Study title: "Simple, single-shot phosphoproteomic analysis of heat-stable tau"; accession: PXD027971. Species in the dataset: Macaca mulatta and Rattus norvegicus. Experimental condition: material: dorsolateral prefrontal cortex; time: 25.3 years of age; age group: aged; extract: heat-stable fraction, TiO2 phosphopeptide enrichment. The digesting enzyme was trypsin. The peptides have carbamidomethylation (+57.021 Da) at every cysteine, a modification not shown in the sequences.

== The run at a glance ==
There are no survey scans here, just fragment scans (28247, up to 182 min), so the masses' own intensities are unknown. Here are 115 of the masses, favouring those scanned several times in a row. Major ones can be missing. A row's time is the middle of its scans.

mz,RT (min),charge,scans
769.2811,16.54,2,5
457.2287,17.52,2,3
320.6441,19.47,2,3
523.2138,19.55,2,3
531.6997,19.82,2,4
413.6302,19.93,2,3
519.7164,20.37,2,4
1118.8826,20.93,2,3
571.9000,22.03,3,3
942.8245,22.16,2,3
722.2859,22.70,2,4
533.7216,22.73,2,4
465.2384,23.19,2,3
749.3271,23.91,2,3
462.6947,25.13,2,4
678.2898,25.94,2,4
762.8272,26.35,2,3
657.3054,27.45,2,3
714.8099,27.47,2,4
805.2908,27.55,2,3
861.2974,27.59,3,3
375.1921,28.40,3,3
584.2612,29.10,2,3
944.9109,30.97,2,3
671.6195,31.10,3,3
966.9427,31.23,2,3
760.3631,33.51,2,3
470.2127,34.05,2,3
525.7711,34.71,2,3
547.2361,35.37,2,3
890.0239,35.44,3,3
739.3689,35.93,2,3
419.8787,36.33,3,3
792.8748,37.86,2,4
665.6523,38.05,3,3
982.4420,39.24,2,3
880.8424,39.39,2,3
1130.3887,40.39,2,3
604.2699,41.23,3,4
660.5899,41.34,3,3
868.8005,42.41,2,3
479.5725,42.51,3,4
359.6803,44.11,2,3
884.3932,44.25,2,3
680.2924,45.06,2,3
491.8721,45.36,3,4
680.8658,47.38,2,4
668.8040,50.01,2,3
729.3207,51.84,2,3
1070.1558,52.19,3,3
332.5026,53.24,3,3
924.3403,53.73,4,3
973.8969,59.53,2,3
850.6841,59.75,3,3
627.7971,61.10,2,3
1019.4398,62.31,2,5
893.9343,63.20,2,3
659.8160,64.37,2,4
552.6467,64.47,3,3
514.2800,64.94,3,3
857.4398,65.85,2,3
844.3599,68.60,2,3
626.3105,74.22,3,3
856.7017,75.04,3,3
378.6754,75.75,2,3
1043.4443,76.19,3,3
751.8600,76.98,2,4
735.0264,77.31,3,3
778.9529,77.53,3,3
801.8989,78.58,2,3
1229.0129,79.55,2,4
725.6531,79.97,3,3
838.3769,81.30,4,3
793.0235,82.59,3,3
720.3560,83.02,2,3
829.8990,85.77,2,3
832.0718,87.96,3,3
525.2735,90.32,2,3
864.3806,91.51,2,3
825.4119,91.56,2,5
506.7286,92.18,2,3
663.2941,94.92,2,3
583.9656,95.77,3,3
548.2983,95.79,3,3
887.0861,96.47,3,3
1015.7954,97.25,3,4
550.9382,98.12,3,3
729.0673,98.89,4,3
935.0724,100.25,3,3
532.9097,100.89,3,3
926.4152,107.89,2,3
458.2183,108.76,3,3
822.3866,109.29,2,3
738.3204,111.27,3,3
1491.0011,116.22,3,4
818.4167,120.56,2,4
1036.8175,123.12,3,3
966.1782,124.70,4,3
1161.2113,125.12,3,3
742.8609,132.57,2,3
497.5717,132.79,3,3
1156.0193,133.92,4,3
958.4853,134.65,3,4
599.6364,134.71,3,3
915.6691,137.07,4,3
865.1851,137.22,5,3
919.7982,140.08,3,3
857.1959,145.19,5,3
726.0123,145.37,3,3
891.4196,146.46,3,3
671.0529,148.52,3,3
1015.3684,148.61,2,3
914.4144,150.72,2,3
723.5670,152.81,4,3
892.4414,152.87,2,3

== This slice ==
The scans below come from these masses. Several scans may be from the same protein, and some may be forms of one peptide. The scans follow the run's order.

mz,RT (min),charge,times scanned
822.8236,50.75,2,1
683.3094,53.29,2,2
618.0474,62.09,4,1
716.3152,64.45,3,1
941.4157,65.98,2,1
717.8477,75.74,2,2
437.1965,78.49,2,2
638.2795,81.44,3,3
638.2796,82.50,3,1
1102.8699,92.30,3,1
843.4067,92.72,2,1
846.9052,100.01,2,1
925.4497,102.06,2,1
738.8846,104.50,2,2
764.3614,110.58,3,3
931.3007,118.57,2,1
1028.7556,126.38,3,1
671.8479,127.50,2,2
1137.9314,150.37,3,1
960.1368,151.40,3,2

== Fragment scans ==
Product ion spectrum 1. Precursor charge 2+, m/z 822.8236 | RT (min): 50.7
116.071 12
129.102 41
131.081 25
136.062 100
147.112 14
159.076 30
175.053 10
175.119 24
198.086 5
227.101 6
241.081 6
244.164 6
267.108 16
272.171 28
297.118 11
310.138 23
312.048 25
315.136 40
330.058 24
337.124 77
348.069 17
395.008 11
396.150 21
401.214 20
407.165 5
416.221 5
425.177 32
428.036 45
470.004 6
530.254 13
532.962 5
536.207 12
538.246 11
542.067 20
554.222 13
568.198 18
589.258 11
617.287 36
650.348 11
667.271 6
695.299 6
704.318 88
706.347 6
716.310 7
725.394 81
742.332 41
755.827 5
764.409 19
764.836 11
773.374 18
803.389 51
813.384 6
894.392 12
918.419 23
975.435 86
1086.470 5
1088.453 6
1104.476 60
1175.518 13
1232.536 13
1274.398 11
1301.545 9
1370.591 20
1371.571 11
Fragment ions: 704.318 -> y_6 | 975.435 -> y_9 | 1104.476 -> y_10 | 803.389 -> y_7 | 617.287 -> y_5 | 159.076 -> b_2 | 131.081 -> a_2 | 918.419 -> y_8 | 401.214 -> y_3 | 1232.536 -> y_12 | 530.254 -> y_4 | 1175.518 -> y_11 | 116.071 -> y_1 | 1301.545 -> y_13-H2O | 227.101 -> y_2-H2O | 1086.470 -> y_10-H2O
Suggested sequence: SAS[Phospho]SGAEGDVSSEREP
ID confidence: 55%
Runners-up: SASS[Phospho]GAEGDVSSEREP 45%
These differ only in where the modification sits.
Protein: D-aminoacyl-tRNA deacylase (DTD1, A0A1D5RDK9)

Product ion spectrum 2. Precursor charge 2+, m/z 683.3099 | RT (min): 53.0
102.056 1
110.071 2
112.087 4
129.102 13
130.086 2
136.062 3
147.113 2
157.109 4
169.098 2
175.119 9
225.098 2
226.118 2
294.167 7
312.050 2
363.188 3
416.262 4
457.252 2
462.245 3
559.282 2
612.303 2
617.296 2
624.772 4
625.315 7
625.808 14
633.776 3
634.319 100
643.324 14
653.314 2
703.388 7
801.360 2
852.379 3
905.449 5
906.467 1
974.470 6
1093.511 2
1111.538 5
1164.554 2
Fragment ions: 634.319 -> p-H3PO4++ | 175.119 -> y_1 | 294.167 -> b_2 | 974.470 -> y_8-H3PO4 | 1111.538 -> y_9-H3PO4 | 905.449 -> y_7 | 157.109 -> y_1-H2O | 416.262 -> y_3 | 112.087 -> R-NH3 immonium | 363.188 -> b_3-H3PO4 | 852.379 -> b_7-H3PO4 | 110.071 -> H immonium | 1093.511 -> b_9-H3PO4 | 102.056 -> E immonium
Suggested sequence: RHS[Phospho]MQTEQIR
ID confidence: 98%
Protein: Ankyrin repeat domain 34A (ANKRD34A, G7MG31)

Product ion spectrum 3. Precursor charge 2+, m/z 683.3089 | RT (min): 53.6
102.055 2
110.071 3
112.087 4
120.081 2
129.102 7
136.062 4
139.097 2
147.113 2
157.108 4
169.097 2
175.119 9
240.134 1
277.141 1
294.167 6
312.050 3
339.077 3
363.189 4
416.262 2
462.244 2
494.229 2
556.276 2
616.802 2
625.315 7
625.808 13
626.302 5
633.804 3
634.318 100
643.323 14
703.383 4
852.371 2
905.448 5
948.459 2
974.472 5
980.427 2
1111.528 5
The same precursor as scan 2. Recurring here: that scan's b_2, y_1, y_3 and y_7.
Fragment ions: 634.318 -> p-H3PO4++ | 175.119 -> y_1 | 294.167 -> b_2 | 1111.528 -> y_9-H3PO4 | 974.472 -> y_8-H3PO4 | 905.448 -> y_7 | 363.189 -> b_3-H3PO4 | 112.087 -> R-NH3 immonium | 157.108 -> y_1-H2O | 110.071 -> H immonium | 416.262 -> y_3 | 980.427 -> b_8-H3PO4 | 102.055 -> E immonium | 852.371 -> b_7-H3PO4 | 494.229 -> b_4-H3PO4 | 556.276 -> y_9-H3PO4++ | 277.141 -> b_2-NH3
Suggested sequence: RHS[Phospho]MQTEQIR
ID confidence: 99%
Protein: Ankyrin repeat domain 34A (ANKRD34A, G7MG31)

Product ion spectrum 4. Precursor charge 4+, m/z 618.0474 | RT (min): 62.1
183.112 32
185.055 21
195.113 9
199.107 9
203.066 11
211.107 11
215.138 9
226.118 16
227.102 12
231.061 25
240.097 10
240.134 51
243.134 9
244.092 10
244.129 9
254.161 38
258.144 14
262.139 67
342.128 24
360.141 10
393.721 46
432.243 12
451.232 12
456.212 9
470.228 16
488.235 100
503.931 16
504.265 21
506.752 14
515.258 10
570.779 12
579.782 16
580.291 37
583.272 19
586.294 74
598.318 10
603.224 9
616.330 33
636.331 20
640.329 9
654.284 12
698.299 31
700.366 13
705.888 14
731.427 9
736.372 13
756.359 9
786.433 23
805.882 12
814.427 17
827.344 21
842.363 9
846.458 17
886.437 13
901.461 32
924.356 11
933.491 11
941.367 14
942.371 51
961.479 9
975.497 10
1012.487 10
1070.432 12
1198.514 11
Fragment ions: no ion series assigned
Suggested sequence: no reliable match

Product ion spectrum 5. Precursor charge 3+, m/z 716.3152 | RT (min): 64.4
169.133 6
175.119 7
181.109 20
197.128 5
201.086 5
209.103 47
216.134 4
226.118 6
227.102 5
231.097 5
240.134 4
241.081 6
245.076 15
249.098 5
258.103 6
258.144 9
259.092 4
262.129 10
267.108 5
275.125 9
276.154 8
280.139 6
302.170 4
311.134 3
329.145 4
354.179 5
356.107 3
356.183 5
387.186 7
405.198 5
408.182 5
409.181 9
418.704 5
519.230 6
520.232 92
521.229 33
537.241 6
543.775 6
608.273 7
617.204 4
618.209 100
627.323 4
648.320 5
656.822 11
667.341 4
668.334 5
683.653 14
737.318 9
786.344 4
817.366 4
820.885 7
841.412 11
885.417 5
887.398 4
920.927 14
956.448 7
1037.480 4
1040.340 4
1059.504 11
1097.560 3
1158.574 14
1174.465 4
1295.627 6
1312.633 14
Fragment ions: 209.103 -> b_2 | 181.109 -> a_2 | 245.076 -> internal ED | 1312.633 -> y_11-H3PO4 | 683.653 -> p-H3PO4+++ | 920.927 -> y_17-H3PO4++ | 656.822 -> y_11-H3PO4++ | 262.129 -> b_3-H2O | 409.181 -> b_4 | 258.144 -> y_2-H2O | 737.318 -> b_8 | 276.154 -> y_2 | 387.186 -> y_3-H2O | 820.885 -> y_15-H3PO4++ | 608.273 -> b_7 | 956.448 -> y_18-H3PO4++ | 537.241 -> b_6 | 241.081 -> internal EE-H2O | 519.230 -> b_6-H2O | 543.775 -> y_9-H3PO4++ | 280.139 -> b_3 | 231.097 -> internal EE-CO | 405.198 -> y_3 | 201.086 -> internal AE | 227.102 -> internal EP | 885.417 -> y_16-H3PO4++ | 259.092 -> internal EE | 329.145 -> internal AAEG | 887.398 -> b_17-H3PO4++
Suggested sequence: HAAEGAAEPELRVS[Phospho]EDEEK
ID confidence: 99%
Protein: BMERB domain-containing protein (EGK_02771, G7N376)

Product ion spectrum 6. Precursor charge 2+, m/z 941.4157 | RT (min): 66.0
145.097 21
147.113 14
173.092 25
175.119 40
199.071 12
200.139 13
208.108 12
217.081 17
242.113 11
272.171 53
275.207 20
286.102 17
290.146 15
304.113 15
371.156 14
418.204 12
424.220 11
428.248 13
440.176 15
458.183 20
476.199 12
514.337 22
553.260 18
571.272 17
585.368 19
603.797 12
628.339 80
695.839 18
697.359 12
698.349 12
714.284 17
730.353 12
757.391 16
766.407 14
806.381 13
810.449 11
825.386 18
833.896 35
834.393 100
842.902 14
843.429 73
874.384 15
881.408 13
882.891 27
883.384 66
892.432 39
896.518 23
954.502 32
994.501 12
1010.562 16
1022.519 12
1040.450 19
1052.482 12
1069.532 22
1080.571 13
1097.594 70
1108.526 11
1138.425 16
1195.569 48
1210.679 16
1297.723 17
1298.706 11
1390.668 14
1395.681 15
Fragment ions: 1195.569 -> y_11-H3PO4 | 892.432 -> p-H3PO4++ | 173.092 -> b_2 | 514.337 -> y_5-H3PO4 | 145.097 -> a_2 | 275.207 -> y_2 | 458.183 -> b_5-H2O | 585.368 -> y_6-H3PO4 | 571.272 -> b_6-H2O | 286.102 -> internal SES-H2O | 1395.681 -> y_13-H3PO4 | 304.113 -> internal SES | 371.156 -> b_4-H2O | 147.113 -> y_1 | 428.248 -> internal ISNL | 806.381 -> y_15-H3PO4++ | 881.408 -> y_8-H3PO4 | 994.501 -> y_9-H3PO4 | 698.349 -> y_13-H3PO4++ | 476.199 -> b_5 | 242.113 -> b_3-H2O | 1108.526 -> y_10-H3PO4
Suggested sequence: TASESISNLS[Phospho]EAGS[Phospho]IKK
ID confidence: 99%
Protein: CAP-Gly domain-containing linker protein 1 isoform a (CLIP1, H9FY73)

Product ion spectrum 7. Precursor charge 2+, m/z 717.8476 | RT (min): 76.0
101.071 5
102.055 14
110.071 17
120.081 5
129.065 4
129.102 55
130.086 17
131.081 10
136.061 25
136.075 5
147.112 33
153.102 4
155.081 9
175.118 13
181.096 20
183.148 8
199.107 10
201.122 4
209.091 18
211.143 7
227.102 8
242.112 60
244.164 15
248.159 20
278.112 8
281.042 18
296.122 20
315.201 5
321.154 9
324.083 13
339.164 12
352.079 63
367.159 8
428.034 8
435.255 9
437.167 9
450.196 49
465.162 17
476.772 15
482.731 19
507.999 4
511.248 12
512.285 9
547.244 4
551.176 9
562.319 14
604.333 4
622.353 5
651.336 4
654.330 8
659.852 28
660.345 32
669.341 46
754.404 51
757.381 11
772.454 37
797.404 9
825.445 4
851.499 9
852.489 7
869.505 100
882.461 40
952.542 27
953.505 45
Fragment ions: 869.505 -> y_8 | 129.102 -> y_1-H2O | 772.454 -> y_7 | 147.112 -> y_1 | 952.542 -> y_9-H3PO4 | 296.122 -> b_3-H2O | 248.159 -> y_2 | 209.091 -> b_2-H2O | 130.086 -> y_1-NH3 | 476.772 -> y_9-H3PO4++ | 562.319 -> y_5 | 102.055 -> a_1 | 199.107 -> a_2 | 435.255 -> y_8++ | 851.499 -> y_8-H2O | 367.159 -> b_4-H2O | 227.102 -> b_2 | 622.353 -> internal PPISNL | 604.333 -> y_12-H3PO4++
Suggested sequence: EPSAT[Phospho]PPISNLTK
ID confidence: 98%
Protein: CAP-Gly domain-containing linker protein 1 isoform a (CLIP1, H9FY73)

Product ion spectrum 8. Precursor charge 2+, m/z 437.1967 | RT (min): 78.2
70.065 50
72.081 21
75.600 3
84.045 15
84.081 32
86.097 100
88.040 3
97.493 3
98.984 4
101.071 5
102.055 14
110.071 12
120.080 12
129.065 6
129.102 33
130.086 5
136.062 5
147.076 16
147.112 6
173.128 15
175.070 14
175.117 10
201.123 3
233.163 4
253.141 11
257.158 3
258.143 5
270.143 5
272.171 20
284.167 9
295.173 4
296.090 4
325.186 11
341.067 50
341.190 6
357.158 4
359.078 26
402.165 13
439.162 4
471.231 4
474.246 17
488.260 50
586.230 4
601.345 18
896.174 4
Fragment ions: 86.097 -> L/I immonium | 488.260 -> y_4-H3PO4 | 70.065 -> P immonium | 272.171 -> y_2 | 601.345 -> y_5-H3PO4 | 147.076 -> a_2 | 173.128 -> internal SL-CO | 175.070 -> b_2 | 120.080 -> F immonium | 175.117 -> y_1 | 341.190 -> y_3-H3PO4 | 270.143 -> b_3-H2O | 439.162 -> y_3 | 586.230 -> y_4 | 201.123 -> internal SL
Suggested sequence: SSLFS[Phospho]PR
ID confidence: 99%
Protein: BMERB domain-containing protein (EGK_02771, G7N376)

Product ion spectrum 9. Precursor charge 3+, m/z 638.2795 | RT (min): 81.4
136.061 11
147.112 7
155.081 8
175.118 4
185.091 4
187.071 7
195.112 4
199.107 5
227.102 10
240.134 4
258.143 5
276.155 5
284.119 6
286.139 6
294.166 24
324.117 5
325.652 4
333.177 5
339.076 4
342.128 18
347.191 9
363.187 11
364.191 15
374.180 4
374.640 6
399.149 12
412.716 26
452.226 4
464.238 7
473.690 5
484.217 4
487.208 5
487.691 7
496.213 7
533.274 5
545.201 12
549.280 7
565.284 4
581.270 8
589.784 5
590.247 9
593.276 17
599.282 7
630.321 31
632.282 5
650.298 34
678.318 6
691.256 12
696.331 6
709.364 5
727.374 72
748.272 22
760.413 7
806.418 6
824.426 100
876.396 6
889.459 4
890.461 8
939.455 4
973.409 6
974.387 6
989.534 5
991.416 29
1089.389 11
Fragment ions: 824.426 -> y_7 | 727.374 -> y_6 | 650.298 -> b_6-H3PO4 | 630.321 -> y_5 | 991.416 -> b_9-H3PO4 | 412.716 -> y_7++ | 294.166 -> b_2 | 748.272 -> b_6 | 342.128 -> internal PED | 593.276 -> b_5-H3PO4 | 364.191 -> y_6++ | 691.256 -> b_5 | 399.149 -> internal GPED | 545.201 -> b_9++ | 1089.389 -> b_9 | 363.187 -> b_3-H3PO4 | 227.102 -> internal PE | 347.191 -> y_3 | 155.081 -> internal GP | 581.270 -> internal PPWAE | 496.213 -> b_9-H3PO4++ | 147.112 -> y_1 | 464.238 -> b_4-H3PO4 | 187.071 -> internal EG | 549.280 -> internal PPPWA | 487.691 -> b_8++ | 678.318 -> internal PPPWAE | 806.418 -> y_7-H2O | 374.640 -> b_6++ | 876.396 -> b_8-H3PO4 | 258.143 -> y_2-H2O | 276.155 -> y_2 | 199.107 -> internal PE-CO | 324.117 -> internal PED-H2O | 533.274 -> y_4 | 709.364 -> y_6-H2O | 195.112 -> internal PP | 452.226 -> internal PPWA | 484.217 -> internal PWAE | 939.455 -> y_8 | 325.652 -> b_6-H3PO4++ | 374.180 -> b_7-H3PO4++
Suggested sequence: RHS[Phospho]TEGPEDPPPWAEK
ID confidence: 90%
Runners-up: RHST[Phospho]EGPEDPPPWAEK 10%
These differ only in where the modification sits.
Protein: Ankyrin repeat domain 34A (ANKRD34A, G7MG31)

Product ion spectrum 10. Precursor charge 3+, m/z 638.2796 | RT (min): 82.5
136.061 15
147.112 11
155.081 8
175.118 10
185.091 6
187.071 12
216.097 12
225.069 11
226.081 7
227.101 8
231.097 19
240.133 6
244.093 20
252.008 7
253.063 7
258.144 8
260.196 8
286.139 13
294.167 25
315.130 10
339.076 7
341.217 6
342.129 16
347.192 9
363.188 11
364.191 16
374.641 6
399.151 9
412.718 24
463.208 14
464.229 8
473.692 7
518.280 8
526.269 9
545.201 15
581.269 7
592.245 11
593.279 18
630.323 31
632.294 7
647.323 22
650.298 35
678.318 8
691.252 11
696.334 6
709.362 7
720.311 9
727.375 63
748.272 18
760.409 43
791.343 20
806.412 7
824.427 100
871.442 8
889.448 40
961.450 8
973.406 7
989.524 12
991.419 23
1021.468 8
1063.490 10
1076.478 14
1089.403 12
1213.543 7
The same precursor as scan 9. Shared peaks include that scan's b_9++, y_1, y_3, y_5, y_6, y_6++, y_7 and y_7++.
Fragment ions: 824.427 -> y_7 | 727.375 -> y_6 | 650.298 -> b_6-H3PO4 | 630.323 -> y_5 | 294.167 -> b_2 | 412.718 -> y_7++ | 991.419 -> b_9-H3PO4 | 231.097 -> internal TE | 748.272 -> b_6 | 593.279 -> b_5-H3PO4 | 364.191 -> y_6++ | 342.129 -> internal PED | 545.201 -> b_9++ | 187.071 -> internal EG | 1089.403 -> b_9 | 363.188 -> b_3-H3PO4 | 147.112 -> y_1 | 691.252 -> b_5 | 347.192 -> y_3 | 399.151 -> internal GPED | 258.144 -> y_2-H2O | 678.318 -> internal PPPWAE | 155.081 -> internal GP | 227.101 -> internal PE | 806.412 -> y_7-H2O | 709.362 -> y_6-H2O | 581.269 -> internal PPWAE | 374.641 -> b_6++
Suggested sequence: RHS[Phospho]TEGPEDPPPWAEK
ID confidence: 85%
Runners-up: RHST[Phospho]EGPEDPPPWAEK 10%
These differ only in where the modification sits.
Protein: Ankyrin repeat domain 34A (ANKRD34A, G7MG31)

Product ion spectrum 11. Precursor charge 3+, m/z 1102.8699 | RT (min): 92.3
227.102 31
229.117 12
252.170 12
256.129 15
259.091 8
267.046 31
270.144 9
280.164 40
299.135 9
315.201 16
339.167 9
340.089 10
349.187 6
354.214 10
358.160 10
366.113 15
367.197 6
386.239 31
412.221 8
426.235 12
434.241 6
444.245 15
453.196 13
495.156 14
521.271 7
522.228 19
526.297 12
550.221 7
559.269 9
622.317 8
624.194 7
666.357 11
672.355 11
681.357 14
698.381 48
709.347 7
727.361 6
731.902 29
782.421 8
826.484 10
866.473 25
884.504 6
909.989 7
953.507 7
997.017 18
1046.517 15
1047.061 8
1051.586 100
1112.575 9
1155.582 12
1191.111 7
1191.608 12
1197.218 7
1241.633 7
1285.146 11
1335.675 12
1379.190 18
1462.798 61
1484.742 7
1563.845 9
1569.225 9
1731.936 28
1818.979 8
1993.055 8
Fragment ions: 1051.586 -> y_10 | 1462.798 -> y_14 | 698.381 -> y_7 | 386.239 -> y_4 | 731.902 -> y_14++ | 1731.936 -> y_17 | 866.473 -> y_17++ | 522.228 -> a_5 | 1379.190 -> y_28++ | 997.017 -> y_20++ | 256.129 -> internal SPA | 681.357 -> y_7-NH3 | 526.297 -> y_10++ | 1191.608 -> y_24++ isotope | 1155.582 -> y_23++ | 1335.675 -> y_27++ | 1285.146 -> y_26++ | 666.357 -> internal PQKPSQ | 354.214 -> internal PQK | 826.484 -> y_8 | 340.089 -> b_3 | 299.135 -> internal PSN | 1563.845 -> y_15 | 339.167 -> b_4-H3PO4 | 270.144 -> internal PAT | 1993.055 -> y_20 | 782.421 -> y_15++ | 412.221 -> internal PSNI | 1818.979 -> y_18 | 1241.633 -> y_25++ | 909.989 -> y_18++ | 953.507 -> y_19++ | 550.221 -> b_5 | 1191.111 -> y_24++ | 367.197 -> internal PATP | 727.361 -> b_8-H3PO4
Suggested sequence: ATS[Phospho]PLSTSTASMVSSSPATPSNIPQKPSQPAAK
ID confidence: 85%
Runners-up: AT[Phospho]SPLSTSTASMVSSSPATPSNIPQKPSQPAAK 10%
These differ only in where the modification sits.
Protein: CAP-Gly domain-containing linker protein 1 isoform a (CLIP1, H9FY73)

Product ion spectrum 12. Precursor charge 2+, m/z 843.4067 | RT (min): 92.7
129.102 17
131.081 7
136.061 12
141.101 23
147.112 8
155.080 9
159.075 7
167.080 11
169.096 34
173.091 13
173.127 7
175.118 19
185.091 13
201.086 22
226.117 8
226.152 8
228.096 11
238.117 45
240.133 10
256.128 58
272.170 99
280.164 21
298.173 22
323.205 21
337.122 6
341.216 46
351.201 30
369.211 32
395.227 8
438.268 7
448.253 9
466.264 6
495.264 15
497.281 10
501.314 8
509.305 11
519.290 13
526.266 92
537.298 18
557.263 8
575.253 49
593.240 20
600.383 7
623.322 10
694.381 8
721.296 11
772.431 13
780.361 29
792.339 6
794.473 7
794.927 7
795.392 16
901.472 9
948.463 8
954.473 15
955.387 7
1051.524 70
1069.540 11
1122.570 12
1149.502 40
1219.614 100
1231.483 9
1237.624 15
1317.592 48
Fragment ions: 1219.614 -> y_13-H3PO4 | 272.170 -> y_2 | 526.266 -> y_11-H3PO4++ | 1051.524 -> y_11-H3PO4 | 256.128 -> b_3 | 575.253 -> y_11++ | 1317.592 -> y_13 | 341.216 -> a_4 | 238.117 -> b_3-H2O | 1149.502 -> y_11 | 169.096 -> b_2 | 369.211 -> b_4 | 351.201 -> b_4-H2O | 141.101 -> a_2 | 298.173 -> internal PSL | 280.164 -> internal PSL-H2O | 593.240 -> y_5 | 175.118 -> y_1 | 537.298 -> b_6 | 495.264 -> y_5-H3PO4 | 954.473 -> y_10-H3PO4 | 519.290 -> b_6-H2O | 185.091 -> internal PS | 1122.570 -> y_12-H3PO4 | 167.080 -> internal PS-H2O | 509.305 -> a_6 | 721.296 -> y_7 | 623.322 -> y_7-H3PO4 | 448.253 -> b_5-H2O | 155.080 -> internal PG | 226.117 -> internal GAP | 395.227 -> internal PSLP | 438.268 -> a_5 | 792.339 -> y_8 | 466.264 -> b_5
Suggested sequence: APSLPAPPYAGAPGS[Phospho]PR
ID confidence: 99%
Protein: Ankyrin repeat domain 34A (ANKRD34A, G7MG31)

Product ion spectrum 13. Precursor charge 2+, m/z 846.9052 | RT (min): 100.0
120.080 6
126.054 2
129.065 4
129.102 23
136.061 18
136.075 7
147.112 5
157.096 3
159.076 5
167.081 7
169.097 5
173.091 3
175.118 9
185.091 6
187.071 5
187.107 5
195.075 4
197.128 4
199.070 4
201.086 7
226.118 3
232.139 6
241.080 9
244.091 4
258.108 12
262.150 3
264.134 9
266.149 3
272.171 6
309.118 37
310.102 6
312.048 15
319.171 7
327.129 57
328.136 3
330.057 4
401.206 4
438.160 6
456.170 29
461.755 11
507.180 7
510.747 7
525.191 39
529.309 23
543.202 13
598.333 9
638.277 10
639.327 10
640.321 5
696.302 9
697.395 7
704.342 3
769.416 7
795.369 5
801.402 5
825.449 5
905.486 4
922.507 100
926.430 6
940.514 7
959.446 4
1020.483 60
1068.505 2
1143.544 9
Fragment ions: 922.507 -> y_10-H3PO4 | 1020.483 -> y_10 | 327.129 -> b_3-NH3 | 456.170 -> b_4-NH3 | 529.309 -> y_5 | 543.202 -> b_5-NH3 | 258.108 -> internal QE | 461.755 -> y_10-H3PO4++ | 696.302 -> y_6 | 598.333 -> y_6-H3PO4 | 175.118 -> y_1 | 697.395 -> y_7-H3PO4 | 319.171 -> y_3 | 510.747 -> y_10++ | 232.139 -> y_2 | 825.449 -> y_9-H3PO4 | 795.369 -> y_7 | 129.065 -> internal GA | 199.070 -> b_2-NH3 | 226.118 -> internal PGA
Suggested sequence: QSQESLPGAVS[Phospho]PLSGR
ID confidence: 99%
Protein: Ankyrin repeat domain 34A (ANKRD34A, G7MG31)

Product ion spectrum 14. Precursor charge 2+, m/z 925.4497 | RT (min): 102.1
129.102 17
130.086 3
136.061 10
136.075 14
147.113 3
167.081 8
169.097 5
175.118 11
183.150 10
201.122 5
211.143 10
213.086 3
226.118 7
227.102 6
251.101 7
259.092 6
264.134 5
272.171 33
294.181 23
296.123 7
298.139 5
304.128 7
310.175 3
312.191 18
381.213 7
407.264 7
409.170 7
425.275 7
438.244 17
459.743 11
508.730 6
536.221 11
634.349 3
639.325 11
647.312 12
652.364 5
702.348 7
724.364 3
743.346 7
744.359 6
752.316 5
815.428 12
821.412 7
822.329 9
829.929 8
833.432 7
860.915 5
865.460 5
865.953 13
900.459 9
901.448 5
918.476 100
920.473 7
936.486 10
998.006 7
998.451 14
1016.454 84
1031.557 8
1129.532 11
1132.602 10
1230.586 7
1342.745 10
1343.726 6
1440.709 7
Fragment ions: 918.476 -> y_10-H3PO4 | 1016.454 -> y_10 | 272.171 -> y_2 | 294.181 -> internal PLT-H2O | 312.191 -> internal PLT | 438.244 -> y_4-H3PO4 | 998.451 -> y_10-H2O | 136.075 -> Y immonium | 815.428 -> b_8-H2O | 459.743 -> y_10-H3PO4++ | 1129.532 -> y_11 | 175.118 -> y_1 | 536.221 -> y_4 | 183.150 -> internal PL-CO | 1342.745 -> y_14-H3PO4 | 1132.602 -> y_12-H3PO4 | 211.143 -> internal PL | 1031.557 -> y_11-H3PO4 | 1440.709 -> y_14 | 1230.586 -> y_12 | 251.101 -> b_2 | 304.128 -> b_3-H2O | 833.432 -> b_8 | 409.170 -> b_4 | 226.118 -> internal PAG | 702.348 -> b_7-H2O | 425.275 -> internal PLTL | 508.730 -> y_10++ | 169.097 -> internal PA | 724.364 -> y_8-H3PO4
Suggested sequence: YSASPLTLPPAGSAPS[Phospho]PR via the M+1 peak
ID confidence: 95%
Protein: Ankyrin repeat domain 34A (ANKRD34A, G7MG31)

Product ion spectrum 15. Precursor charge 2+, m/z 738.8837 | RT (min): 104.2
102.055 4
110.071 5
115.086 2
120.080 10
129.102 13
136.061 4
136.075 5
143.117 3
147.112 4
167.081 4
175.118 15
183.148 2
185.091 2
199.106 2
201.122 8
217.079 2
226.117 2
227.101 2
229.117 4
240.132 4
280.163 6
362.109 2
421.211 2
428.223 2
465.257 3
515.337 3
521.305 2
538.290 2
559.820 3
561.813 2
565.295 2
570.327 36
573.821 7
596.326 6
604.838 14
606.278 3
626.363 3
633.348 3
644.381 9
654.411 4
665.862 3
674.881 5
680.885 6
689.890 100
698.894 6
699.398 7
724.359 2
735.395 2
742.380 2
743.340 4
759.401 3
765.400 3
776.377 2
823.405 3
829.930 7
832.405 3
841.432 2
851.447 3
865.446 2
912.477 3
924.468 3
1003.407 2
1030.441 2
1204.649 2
Fragment ions: 689.890 -> p-H3PO4++ | 570.327 -> y_10++ | 175.118 -> y_1 | 604.838 -> y_11-H3PO4++ | 644.381 -> y_5 | 240.132 -> b_3-H3PO4 | 102.055 -> E immonium | 912.477 -> y_8-NH3 | 465.257 -> y_8++ | 633.348 -> y_12-H3PO4++ | 759.401 -> y_6 | 515.337 -> y_4 | 143.117 -> a_2 | 626.363 -> y_5-H2O | 735.395 -> b_8-H3PO4 | 521.305 -> b_6-H3PO4 | 742.380 -> y_6-NH3 | 561.813 -> y_10-NH3++ | 1204.649 -> b_12-H3PO4
Suggested sequence: LGS[Phospho]PLAVDEALRR
ID confidence: 99%
Protein: BMERB domain-containing protein (EGK_02771, G7N376)

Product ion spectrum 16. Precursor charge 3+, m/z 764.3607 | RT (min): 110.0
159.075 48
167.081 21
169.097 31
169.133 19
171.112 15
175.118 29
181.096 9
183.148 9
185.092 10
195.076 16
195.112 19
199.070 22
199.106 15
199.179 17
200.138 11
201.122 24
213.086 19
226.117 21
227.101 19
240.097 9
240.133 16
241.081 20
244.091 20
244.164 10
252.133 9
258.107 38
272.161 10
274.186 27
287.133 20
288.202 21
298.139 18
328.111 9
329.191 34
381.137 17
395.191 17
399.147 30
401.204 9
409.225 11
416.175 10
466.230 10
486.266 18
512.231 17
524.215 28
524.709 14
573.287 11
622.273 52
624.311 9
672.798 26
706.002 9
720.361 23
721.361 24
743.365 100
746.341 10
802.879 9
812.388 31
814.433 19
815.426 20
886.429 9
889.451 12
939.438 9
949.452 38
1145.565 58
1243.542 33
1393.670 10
Fragment ions: 743.365 -> y_7 | 1145.565 -> b_11 | 622.273 -> y_11++ | 159.075 -> b_2 | 949.452 -> y_9-H3PO4 | 258.107 -> internal QE | 329.191 -> y_3 | 1243.542 -> y_11 | 812.388 -> y_8-H3PO4 | 399.147 -> b_4-NH3 | 175.118 -> y_1 | 524.215 -> y_9++ | 672.798 -> y_12++ | 167.081 -> internal PS-H2O | 287.133 -> b_3 | 199.106 -> internal TP | 171.112 -> internal TP-CO | 889.451 -> y_17-H3PO4++ | 573.287 -> y_11-H3PO4++ | 416.175 -> b_4 | 272.161 -> internal SAL | 1393.670 -> y_13-H3PO4 | 185.092 -> internal PS | 240.097 -> internal QE-H2O | 802.879 -> y_14++ | 181.096 -> internal TP-H2O | 401.204 -> internal ESAL | 886.429 -> y_16-NH3++
Suggested sequence: SAQESALLFTPVHS[Phospho]PSTEGPR
ID confidence: 99%
Protein: BMERB domain-containing protein (EGK_02771, G7N376)

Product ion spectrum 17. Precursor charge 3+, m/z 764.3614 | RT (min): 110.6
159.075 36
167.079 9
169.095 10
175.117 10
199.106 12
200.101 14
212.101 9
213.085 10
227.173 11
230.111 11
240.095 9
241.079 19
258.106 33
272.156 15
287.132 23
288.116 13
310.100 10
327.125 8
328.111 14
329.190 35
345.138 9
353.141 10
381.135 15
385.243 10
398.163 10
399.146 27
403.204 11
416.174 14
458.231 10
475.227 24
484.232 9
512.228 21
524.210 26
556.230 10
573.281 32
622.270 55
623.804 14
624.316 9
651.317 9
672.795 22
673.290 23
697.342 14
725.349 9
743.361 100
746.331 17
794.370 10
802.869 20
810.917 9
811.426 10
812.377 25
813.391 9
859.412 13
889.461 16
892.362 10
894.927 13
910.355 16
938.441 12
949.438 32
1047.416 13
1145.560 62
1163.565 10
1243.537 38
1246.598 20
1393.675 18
Same precursor as scan 16. Recurring here: scan 16's y_1, y_3, y_7, y_9++, y_11, y_11++, y_12++ and y_14++.
Fragment ions: 743.361 -> y_7 | 1145.560 -> y_11-H3PO4 | 622.270 -> y_11++ | 1243.537 -> y_11 | 159.075 -> b_2 | 329.190 -> y_3 | 258.106 -> internal QE | 949.438 -> y_9-H3PO4 | 573.281 -> y_11-H3PO4++ | 399.146 -> b_4-NH3 | 524.210 -> y_9++ | 812.377 -> y_8-H3PO4 | 475.227 -> y_9-H3PO4++ | 287.132 -> b_3 | 672.795 -> y_12++ | 802.869 -> y_14++ | 1246.598 -> y_12-H3PO4 | 1393.675 -> y_13-H3PO4 | 746.331 -> y_13++ | 889.461 -> y_17-H3PO4++ | 910.355 -> y_8 | 272.156 -> internal SAL | 416.174 -> b_4 | 200.101 -> internal AQ | 623.804 -> y_12-H3PO4++ | 697.342 -> y_13-H3PO4++ | 1047.416 -> y_9 | 894.927 -> y_16++ | 288.116 -> internal ESA | 859.412 -> y_15++ | 938.441 -> y_17++ | 199.106 -> internal TP | 230.111 -> internal QE-CO | 227.173 -> internal LL | 398.163 -> b_4-H2O | 458.231 -> y_4 | 175.117 -> y_1 | 556.230 -> b_6-H2O | 385.243 -> internal SALL | 240.095 -> internal QE-H2O | 345.138 -> internal QES | 725.349 -> y_7-H2O | 327.125 -> internal QES-H2O
Suggested sequence: SAQESALLFTPVHS[Phospho]PSTEGPR
ID confidence: 98%
Protein: BMERB domain-containing protein (EGK_02771, G7N376)

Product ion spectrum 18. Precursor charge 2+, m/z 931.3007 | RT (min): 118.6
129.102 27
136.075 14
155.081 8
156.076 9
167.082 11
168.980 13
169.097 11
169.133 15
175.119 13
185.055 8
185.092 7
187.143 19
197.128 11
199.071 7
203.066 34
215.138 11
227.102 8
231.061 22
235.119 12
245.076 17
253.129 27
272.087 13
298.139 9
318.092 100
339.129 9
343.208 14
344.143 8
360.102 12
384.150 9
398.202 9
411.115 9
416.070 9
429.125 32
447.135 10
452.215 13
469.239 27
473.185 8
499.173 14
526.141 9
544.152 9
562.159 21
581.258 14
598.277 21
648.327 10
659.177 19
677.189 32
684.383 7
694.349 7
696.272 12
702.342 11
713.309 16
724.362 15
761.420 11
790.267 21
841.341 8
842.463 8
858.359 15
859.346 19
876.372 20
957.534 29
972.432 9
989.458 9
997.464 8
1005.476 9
Fragment ions: 318.092 -> y_3-H3PO4 | 203.066 -> y_2-H3PO4 | 677.189 -> y_6-H3PO4 | 469.239 -> b_5-H3PO4 | 231.061 -> internal DD | 598.277 -> b_6-H3PO4 | 790.267 -> y_7-H3PO4 | 562.159 -> y_5-H3PO4 | 876.372 -> b_8-H3PO4 | 187.143 -> a_2 | 245.076 -> internal ED | 713.309 -> b_7-H3PO4 | 136.075 -> Y immonium | 360.102 -> internal DDE | 696.272 -> b_6 | 215.138 -> b_2 | 197.128 -> b_2-H2O | 447.135 -> y_4-H3PO4 | 416.070 -> y_3 | 989.458 -> b_9-H3PO4 | 398.202 -> b_4-H3PO4 | 473.185 -> internal LDDE | 344.143 -> internal LDD
Suggested sequence: TLS[Phospho]NAEDYLDDEDS[Phospho]D
ID confidence: 90%
Runners-up: T[Phospho]LSNAEDYLDDEDS[Phospho]D 10%
These differ only in where the modification sits.
Protein: Osteoclast-stimulating factor 1 (OSTF1, F7D3T7)

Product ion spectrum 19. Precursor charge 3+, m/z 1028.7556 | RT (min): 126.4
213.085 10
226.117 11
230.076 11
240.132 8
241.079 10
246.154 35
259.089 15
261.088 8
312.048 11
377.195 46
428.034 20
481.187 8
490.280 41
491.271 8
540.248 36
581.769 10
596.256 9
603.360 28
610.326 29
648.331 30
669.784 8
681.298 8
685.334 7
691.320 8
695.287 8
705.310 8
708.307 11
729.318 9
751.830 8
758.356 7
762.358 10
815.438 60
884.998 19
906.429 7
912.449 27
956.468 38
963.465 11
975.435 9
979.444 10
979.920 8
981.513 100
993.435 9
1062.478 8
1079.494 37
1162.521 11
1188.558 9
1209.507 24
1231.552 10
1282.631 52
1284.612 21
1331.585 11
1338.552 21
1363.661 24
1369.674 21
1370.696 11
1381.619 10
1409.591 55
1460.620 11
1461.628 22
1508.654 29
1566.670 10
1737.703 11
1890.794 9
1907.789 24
Fragment ions: 981.513 -> y_9-H3PO4 | 815.438 -> y_7 | 1409.591 -> b_14 | 377.195 -> y_3 | 490.280 -> y_4 | 1079.494 -> y_9 | 540.248 -> y_9++ | 246.154 -> y_2 | 1508.654 -> b_15 | 603.360 -> y_5 | 1209.507 -> b_12 | 1907.789 -> b_20-H3PO4 | 1338.552 -> b_13 | 259.089 -> internal EE | 230.076 -> internal GGD | 1737.703 -> b_18 | 1162.521 -> y_10-H3PO4 | 241.079 -> internal EE-H2O | 762.358 -> b_7 | 581.769 -> y_10-H3PO4++ | 213.085 -> internal PD | 596.256 -> b_12-H2O++ | 975.435 -> b_10-H2O | 993.435 -> b_10 | 1062.478 -> b_11-H2O | 481.187 -> b_4 | 669.784 -> b_13++ | 705.310 -> b_14++ | 491.271 -> y_9-H3PO4++ | 691.320 -> b_6
Suggested sequence: DMPHPLAGSSSEEAVGGDST[Phospho]PS[Phospho]PDLLMAR
ID confidence: 75%
Runners-up: DMPHPLAGSSSEEAVGGDS[Phospho]TPS[Phospho]PDLLMAR 10%
These differ only in where the modification sits.
Protein: Sorting nexin-30 (SNX30, F7GDT2)

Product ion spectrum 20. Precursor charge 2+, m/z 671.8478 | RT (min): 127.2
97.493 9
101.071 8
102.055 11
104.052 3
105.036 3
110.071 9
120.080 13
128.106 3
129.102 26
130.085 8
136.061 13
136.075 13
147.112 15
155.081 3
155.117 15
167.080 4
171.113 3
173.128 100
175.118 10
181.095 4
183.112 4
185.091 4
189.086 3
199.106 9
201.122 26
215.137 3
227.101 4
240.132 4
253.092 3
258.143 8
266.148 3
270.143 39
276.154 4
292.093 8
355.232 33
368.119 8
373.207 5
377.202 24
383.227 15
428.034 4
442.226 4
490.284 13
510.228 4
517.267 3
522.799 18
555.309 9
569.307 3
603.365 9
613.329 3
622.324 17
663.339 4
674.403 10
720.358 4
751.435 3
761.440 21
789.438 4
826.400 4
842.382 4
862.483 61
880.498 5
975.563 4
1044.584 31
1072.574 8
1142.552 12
Fragment ions: 173.128 -> a_2 | 862.483 -> y_8 | 270.143 -> b_3-H3PO4 | 1044.584 -> y_10-H3PO4 | 201.122 -> b_2 | 129.102 -> y_1-H2O | 377.202 -> y_3 | 761.440 -> y_7 | 522.799 -> y_10-H3PO4++ | 383.227 -> b_4-H3PO4 | 147.112 -> y_1 | 490.284 -> y_4 | 1142.552 -> y_10 | 102.055 -> E immonium | 674.403 -> y_6 | 603.365 -> y_5 | 258.143 -> y_2-H2O | 130.085 -> y_1-NH3 | 368.119 -> b_3 | 373.207 -> internal LTSA | 276.154 -> y_2 | 975.563 -> y_9 | 183.112 -> b_2-H2O | 215.137 -> internal LT | 189.086 -> internal TS
Suggested sequence: SIS[Phospho]LTSALLTEK
ID confidence: 50%
Runners-up: SIS[Phospho]ITSALLTEK 50%
Leucine and isoleucine cannot be told apart here.
Protein: CAP-Gly domain-containing linker protein 1 isoform a (CLIP1, H9FY73)

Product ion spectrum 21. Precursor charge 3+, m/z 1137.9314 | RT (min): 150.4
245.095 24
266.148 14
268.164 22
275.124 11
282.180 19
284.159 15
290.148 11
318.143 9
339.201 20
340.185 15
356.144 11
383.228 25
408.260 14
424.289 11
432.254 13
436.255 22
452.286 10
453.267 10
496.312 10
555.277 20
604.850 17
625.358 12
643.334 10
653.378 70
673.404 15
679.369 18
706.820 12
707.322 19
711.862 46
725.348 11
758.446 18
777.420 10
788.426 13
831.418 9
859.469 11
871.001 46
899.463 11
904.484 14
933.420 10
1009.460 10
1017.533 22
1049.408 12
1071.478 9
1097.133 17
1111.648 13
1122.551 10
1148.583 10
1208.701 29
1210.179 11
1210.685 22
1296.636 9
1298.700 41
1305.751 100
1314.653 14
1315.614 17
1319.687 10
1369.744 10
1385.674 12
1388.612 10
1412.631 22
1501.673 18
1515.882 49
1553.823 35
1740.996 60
Fragment ions: 1305.751 -> y_12 | 653.378 -> y_12++ | 1740.996 -> y_17 | 1515.882 -> y_14 | 871.001 -> y_17++ | 1208.701 -> y_11 | 383.228 -> internal PLAT | 268.164 -> b_3 | 436.255 -> internal PGAPL | 1210.685 -> y_23++ isotope | 555.277 -> internal PLATGD | 339.201 -> internal LPGA | 282.180 -> internal PLA | 679.369 -> internal PEPELL | 758.446 -> y_14++ | 1097.133 -> y_21++ | 604.850 -> y_11++ | 340.185 -> internal PEL | 1111.648 -> y_10 | 424.289 -> a_5 | 356.144 -> internal EPE | 1210.179 -> y_23++ | 453.267 -> internal PELL | 452.286 -> b_5
Suggested sequence: GIPLATGDTS[Phospho]PEPELLPGAPLPPPKEVINGNIK
ID confidence: 70%
Runners-up: GIPLAT[Phospho]GDTSPEPELLPGAPLPPPKEVINGNIK 10%; GIPLATGDT[Phospho]SPEPELLPGAPLPPPKEVINGNIK 10%
These differ only in where the modification sits.
Protein: Eukaryotic translation initiation factor 3 subunit G (EIF3G, F7HE98)

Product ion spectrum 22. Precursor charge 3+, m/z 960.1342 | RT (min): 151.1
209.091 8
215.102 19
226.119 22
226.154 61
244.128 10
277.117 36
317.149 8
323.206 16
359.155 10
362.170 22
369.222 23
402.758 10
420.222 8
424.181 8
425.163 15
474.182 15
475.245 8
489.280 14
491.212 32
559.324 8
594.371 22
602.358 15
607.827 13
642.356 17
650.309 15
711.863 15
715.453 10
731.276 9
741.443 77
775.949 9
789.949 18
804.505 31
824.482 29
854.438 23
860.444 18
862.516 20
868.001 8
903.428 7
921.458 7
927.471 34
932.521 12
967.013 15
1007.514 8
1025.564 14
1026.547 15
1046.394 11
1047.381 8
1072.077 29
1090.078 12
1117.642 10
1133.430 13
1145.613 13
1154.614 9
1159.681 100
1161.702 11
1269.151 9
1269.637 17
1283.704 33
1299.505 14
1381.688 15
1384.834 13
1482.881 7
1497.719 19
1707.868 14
Fragment ions: 927.471 -> p-H3PO4+++ | 1283.704 -> y_12-H3PO4 | 491.212 -> b_4 | 804.505 -> y_7 | 1072.077 -> y_20-H3PO4++ | 369.222 -> y_3 | 854.438 -> y_16-H3PO4++ | 362.170 -> b_3 | 594.371 -> y_5 | 215.102 -> b_2 | 1497.719 -> b_13 | 642.356 -> y_12-H3PO4++ | 323.206 -> internal PKP | 425.163 -> internal PPDD | 1381.688 -> y_12 | 967.013 -> y_18-H3PO4++ | 650.309 -> internal PKPPDD | 1707.868 -> y_16-H3PO4 | 1145.613 -> y_21-H3PO4++ | 1117.642 -> y_10 | 402.758 -> y_7++ | 559.324 -> y_10++ | 903.428 -> y_16++
Suggested sequence: DVFEFPLPKPPDDPS[Phospho]PSEPLPKPPR
ID confidence: 90%
Protein: Ankyrin repeat domain 34A (ANKRD34A, G7MG31)

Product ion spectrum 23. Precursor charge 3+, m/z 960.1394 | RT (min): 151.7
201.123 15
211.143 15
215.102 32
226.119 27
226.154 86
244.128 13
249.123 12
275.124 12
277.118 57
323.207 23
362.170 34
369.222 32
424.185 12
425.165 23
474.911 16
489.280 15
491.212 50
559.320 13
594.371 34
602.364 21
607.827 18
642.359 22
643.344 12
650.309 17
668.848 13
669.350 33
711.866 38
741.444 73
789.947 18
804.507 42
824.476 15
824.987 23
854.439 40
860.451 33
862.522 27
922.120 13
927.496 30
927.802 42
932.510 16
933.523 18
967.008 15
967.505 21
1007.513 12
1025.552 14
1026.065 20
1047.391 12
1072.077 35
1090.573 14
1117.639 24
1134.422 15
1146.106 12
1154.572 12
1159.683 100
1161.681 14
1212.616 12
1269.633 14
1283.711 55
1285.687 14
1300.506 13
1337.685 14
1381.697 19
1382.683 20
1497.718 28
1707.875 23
Same precursor as scan 22. Recurring here: that scan's b_4, b_13, y_3, y_5, y_7, y_10, y_10++ and y_12.
Fragment ions: 1283.711 -> y_12-H3PO4 | 491.212 -> b_4 | 804.507 -> y_7 | 854.439 -> y_16-H3PO4++ | 1072.077 -> y_20-H3PO4++ | 362.170 -> b_3 | 594.371 -> y_5 | 369.222 -> y_3 | 215.102 -> b_2 | 1497.718 -> b_13 | 1117.639 -> y_10 | 323.207 -> internal PKP | 425.165 -> internal PPDD | 1707.875 -> y_16-H3PO4 | 642.359 -> y_12-H3PO4++ | 967.505 -> y_18-H3PO4++ isotope | 1382.683 -> b_12 | 1381.697 -> y_12 | 650.309 -> internal PKPPDD | 967.008 -> y_18-H3PO4++ | 559.320 -> y_10++ | 424.185 -> internal FEF
Suggested sequence: DVFEFPLPKPPDDPS[Phospho]PSEPLPKPPR
ID confidence: 99%
Protein: Ankyrin repeat domain 34A (ANKRD34A, G7MG31)

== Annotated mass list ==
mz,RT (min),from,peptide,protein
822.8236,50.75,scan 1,SAS[Phospho]SGAEGDVSSEREP (site uncertain),DTD1
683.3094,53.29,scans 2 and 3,RHS[Phospho]MQTEQIR,ANKRD34A
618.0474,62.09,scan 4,not assigned,-
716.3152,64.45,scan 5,HAAEGAAEPELRVS[Phospho]EDEEK,BMERB domain-containing protein (G7N376)
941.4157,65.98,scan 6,TASESISNLS[Phospho]EAGS[Phospho]IKK,CLIP1
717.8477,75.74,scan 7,EPSAT[Phospho]PPISNLTK,CLIP1
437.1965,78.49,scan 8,SSLFS[Phospho]PR,BMERB domain-containing protein (G7N376)
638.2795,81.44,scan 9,RHS[Phospho]TEGPEDPPPWAEK (site uncertain),ANKRD34A
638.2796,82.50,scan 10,RHS[Phospho]TEGPEDPPPWAEK (site uncertain),ANKRD34A
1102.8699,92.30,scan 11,ATS[Phospho]PLSTSTASMVSSSPATPSNIPQKPSQPAAK (site uncertain),CLIP1
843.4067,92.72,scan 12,APSLPAPPYAGAPGS[Phospho]PR,ANKRD34A
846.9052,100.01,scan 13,QSQESLPGAVS[Phospho]PLSGR,ANKRD34A
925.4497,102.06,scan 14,YSASPLTLPPAGSAPS[Phospho]PR via the M+1 peak,ANKRD34A
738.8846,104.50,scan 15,LGS[Phospho]PLAVDEALRR,BMERB domain-containing protein (G7N376)
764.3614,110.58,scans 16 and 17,SAQESALLFTPVHS[Phospho]PSTEGPR,BMERB domain-containing protein (G7N376)
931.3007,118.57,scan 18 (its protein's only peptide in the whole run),TLS[Phospho]NAEDYLDDEDS[Phospho]D (site uncertain),OSTF1 (rests on one peptide)
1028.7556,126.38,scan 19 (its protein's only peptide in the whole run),DMPHPLAGSSSEEAVGGDST[Phospho]PS[Phospho]PDLLMAR (site uncertain),SNX30 (rests on one peptide)
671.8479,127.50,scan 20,SIS[Phospho]LTSALLTEK (I or L uncertain),CLIP1
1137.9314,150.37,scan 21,GIPLATGDTS[Phospho]PEPELLPGAPLPPPKEVINGNIK (site uncertain),EIF3G
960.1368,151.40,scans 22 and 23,DVFEFPLPKPPDDPS[Phospho]PSEPLPKPPR,ANKRD34A

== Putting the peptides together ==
- Scans 2, 3, 9, 10, 12, 13, 14, 22 and 23: 6 peptides of Ankyrin repeat domain 34A (ANKRD34A, G7MG31). These scans cover residues 212-236, 289-304, 364-397, 447-463 and 471-480 of its 496 residues.
- Scans 5, 8, 15, 16 and 17: 4 peptides of BMERB domain-containing protein (EGK_02771, G7N376). These scans cover residues 103-121, 142-162, 290-302 and 628-634 of its 930 residues.
- Scans 6, 7, 11 and 20: 4 peptides of CAP-Gly domain-containing linker protein 1 isoform a (CLIP1, H9FY73). These scans cover residues 145-207 and 1223-1234 of its 1429 residues.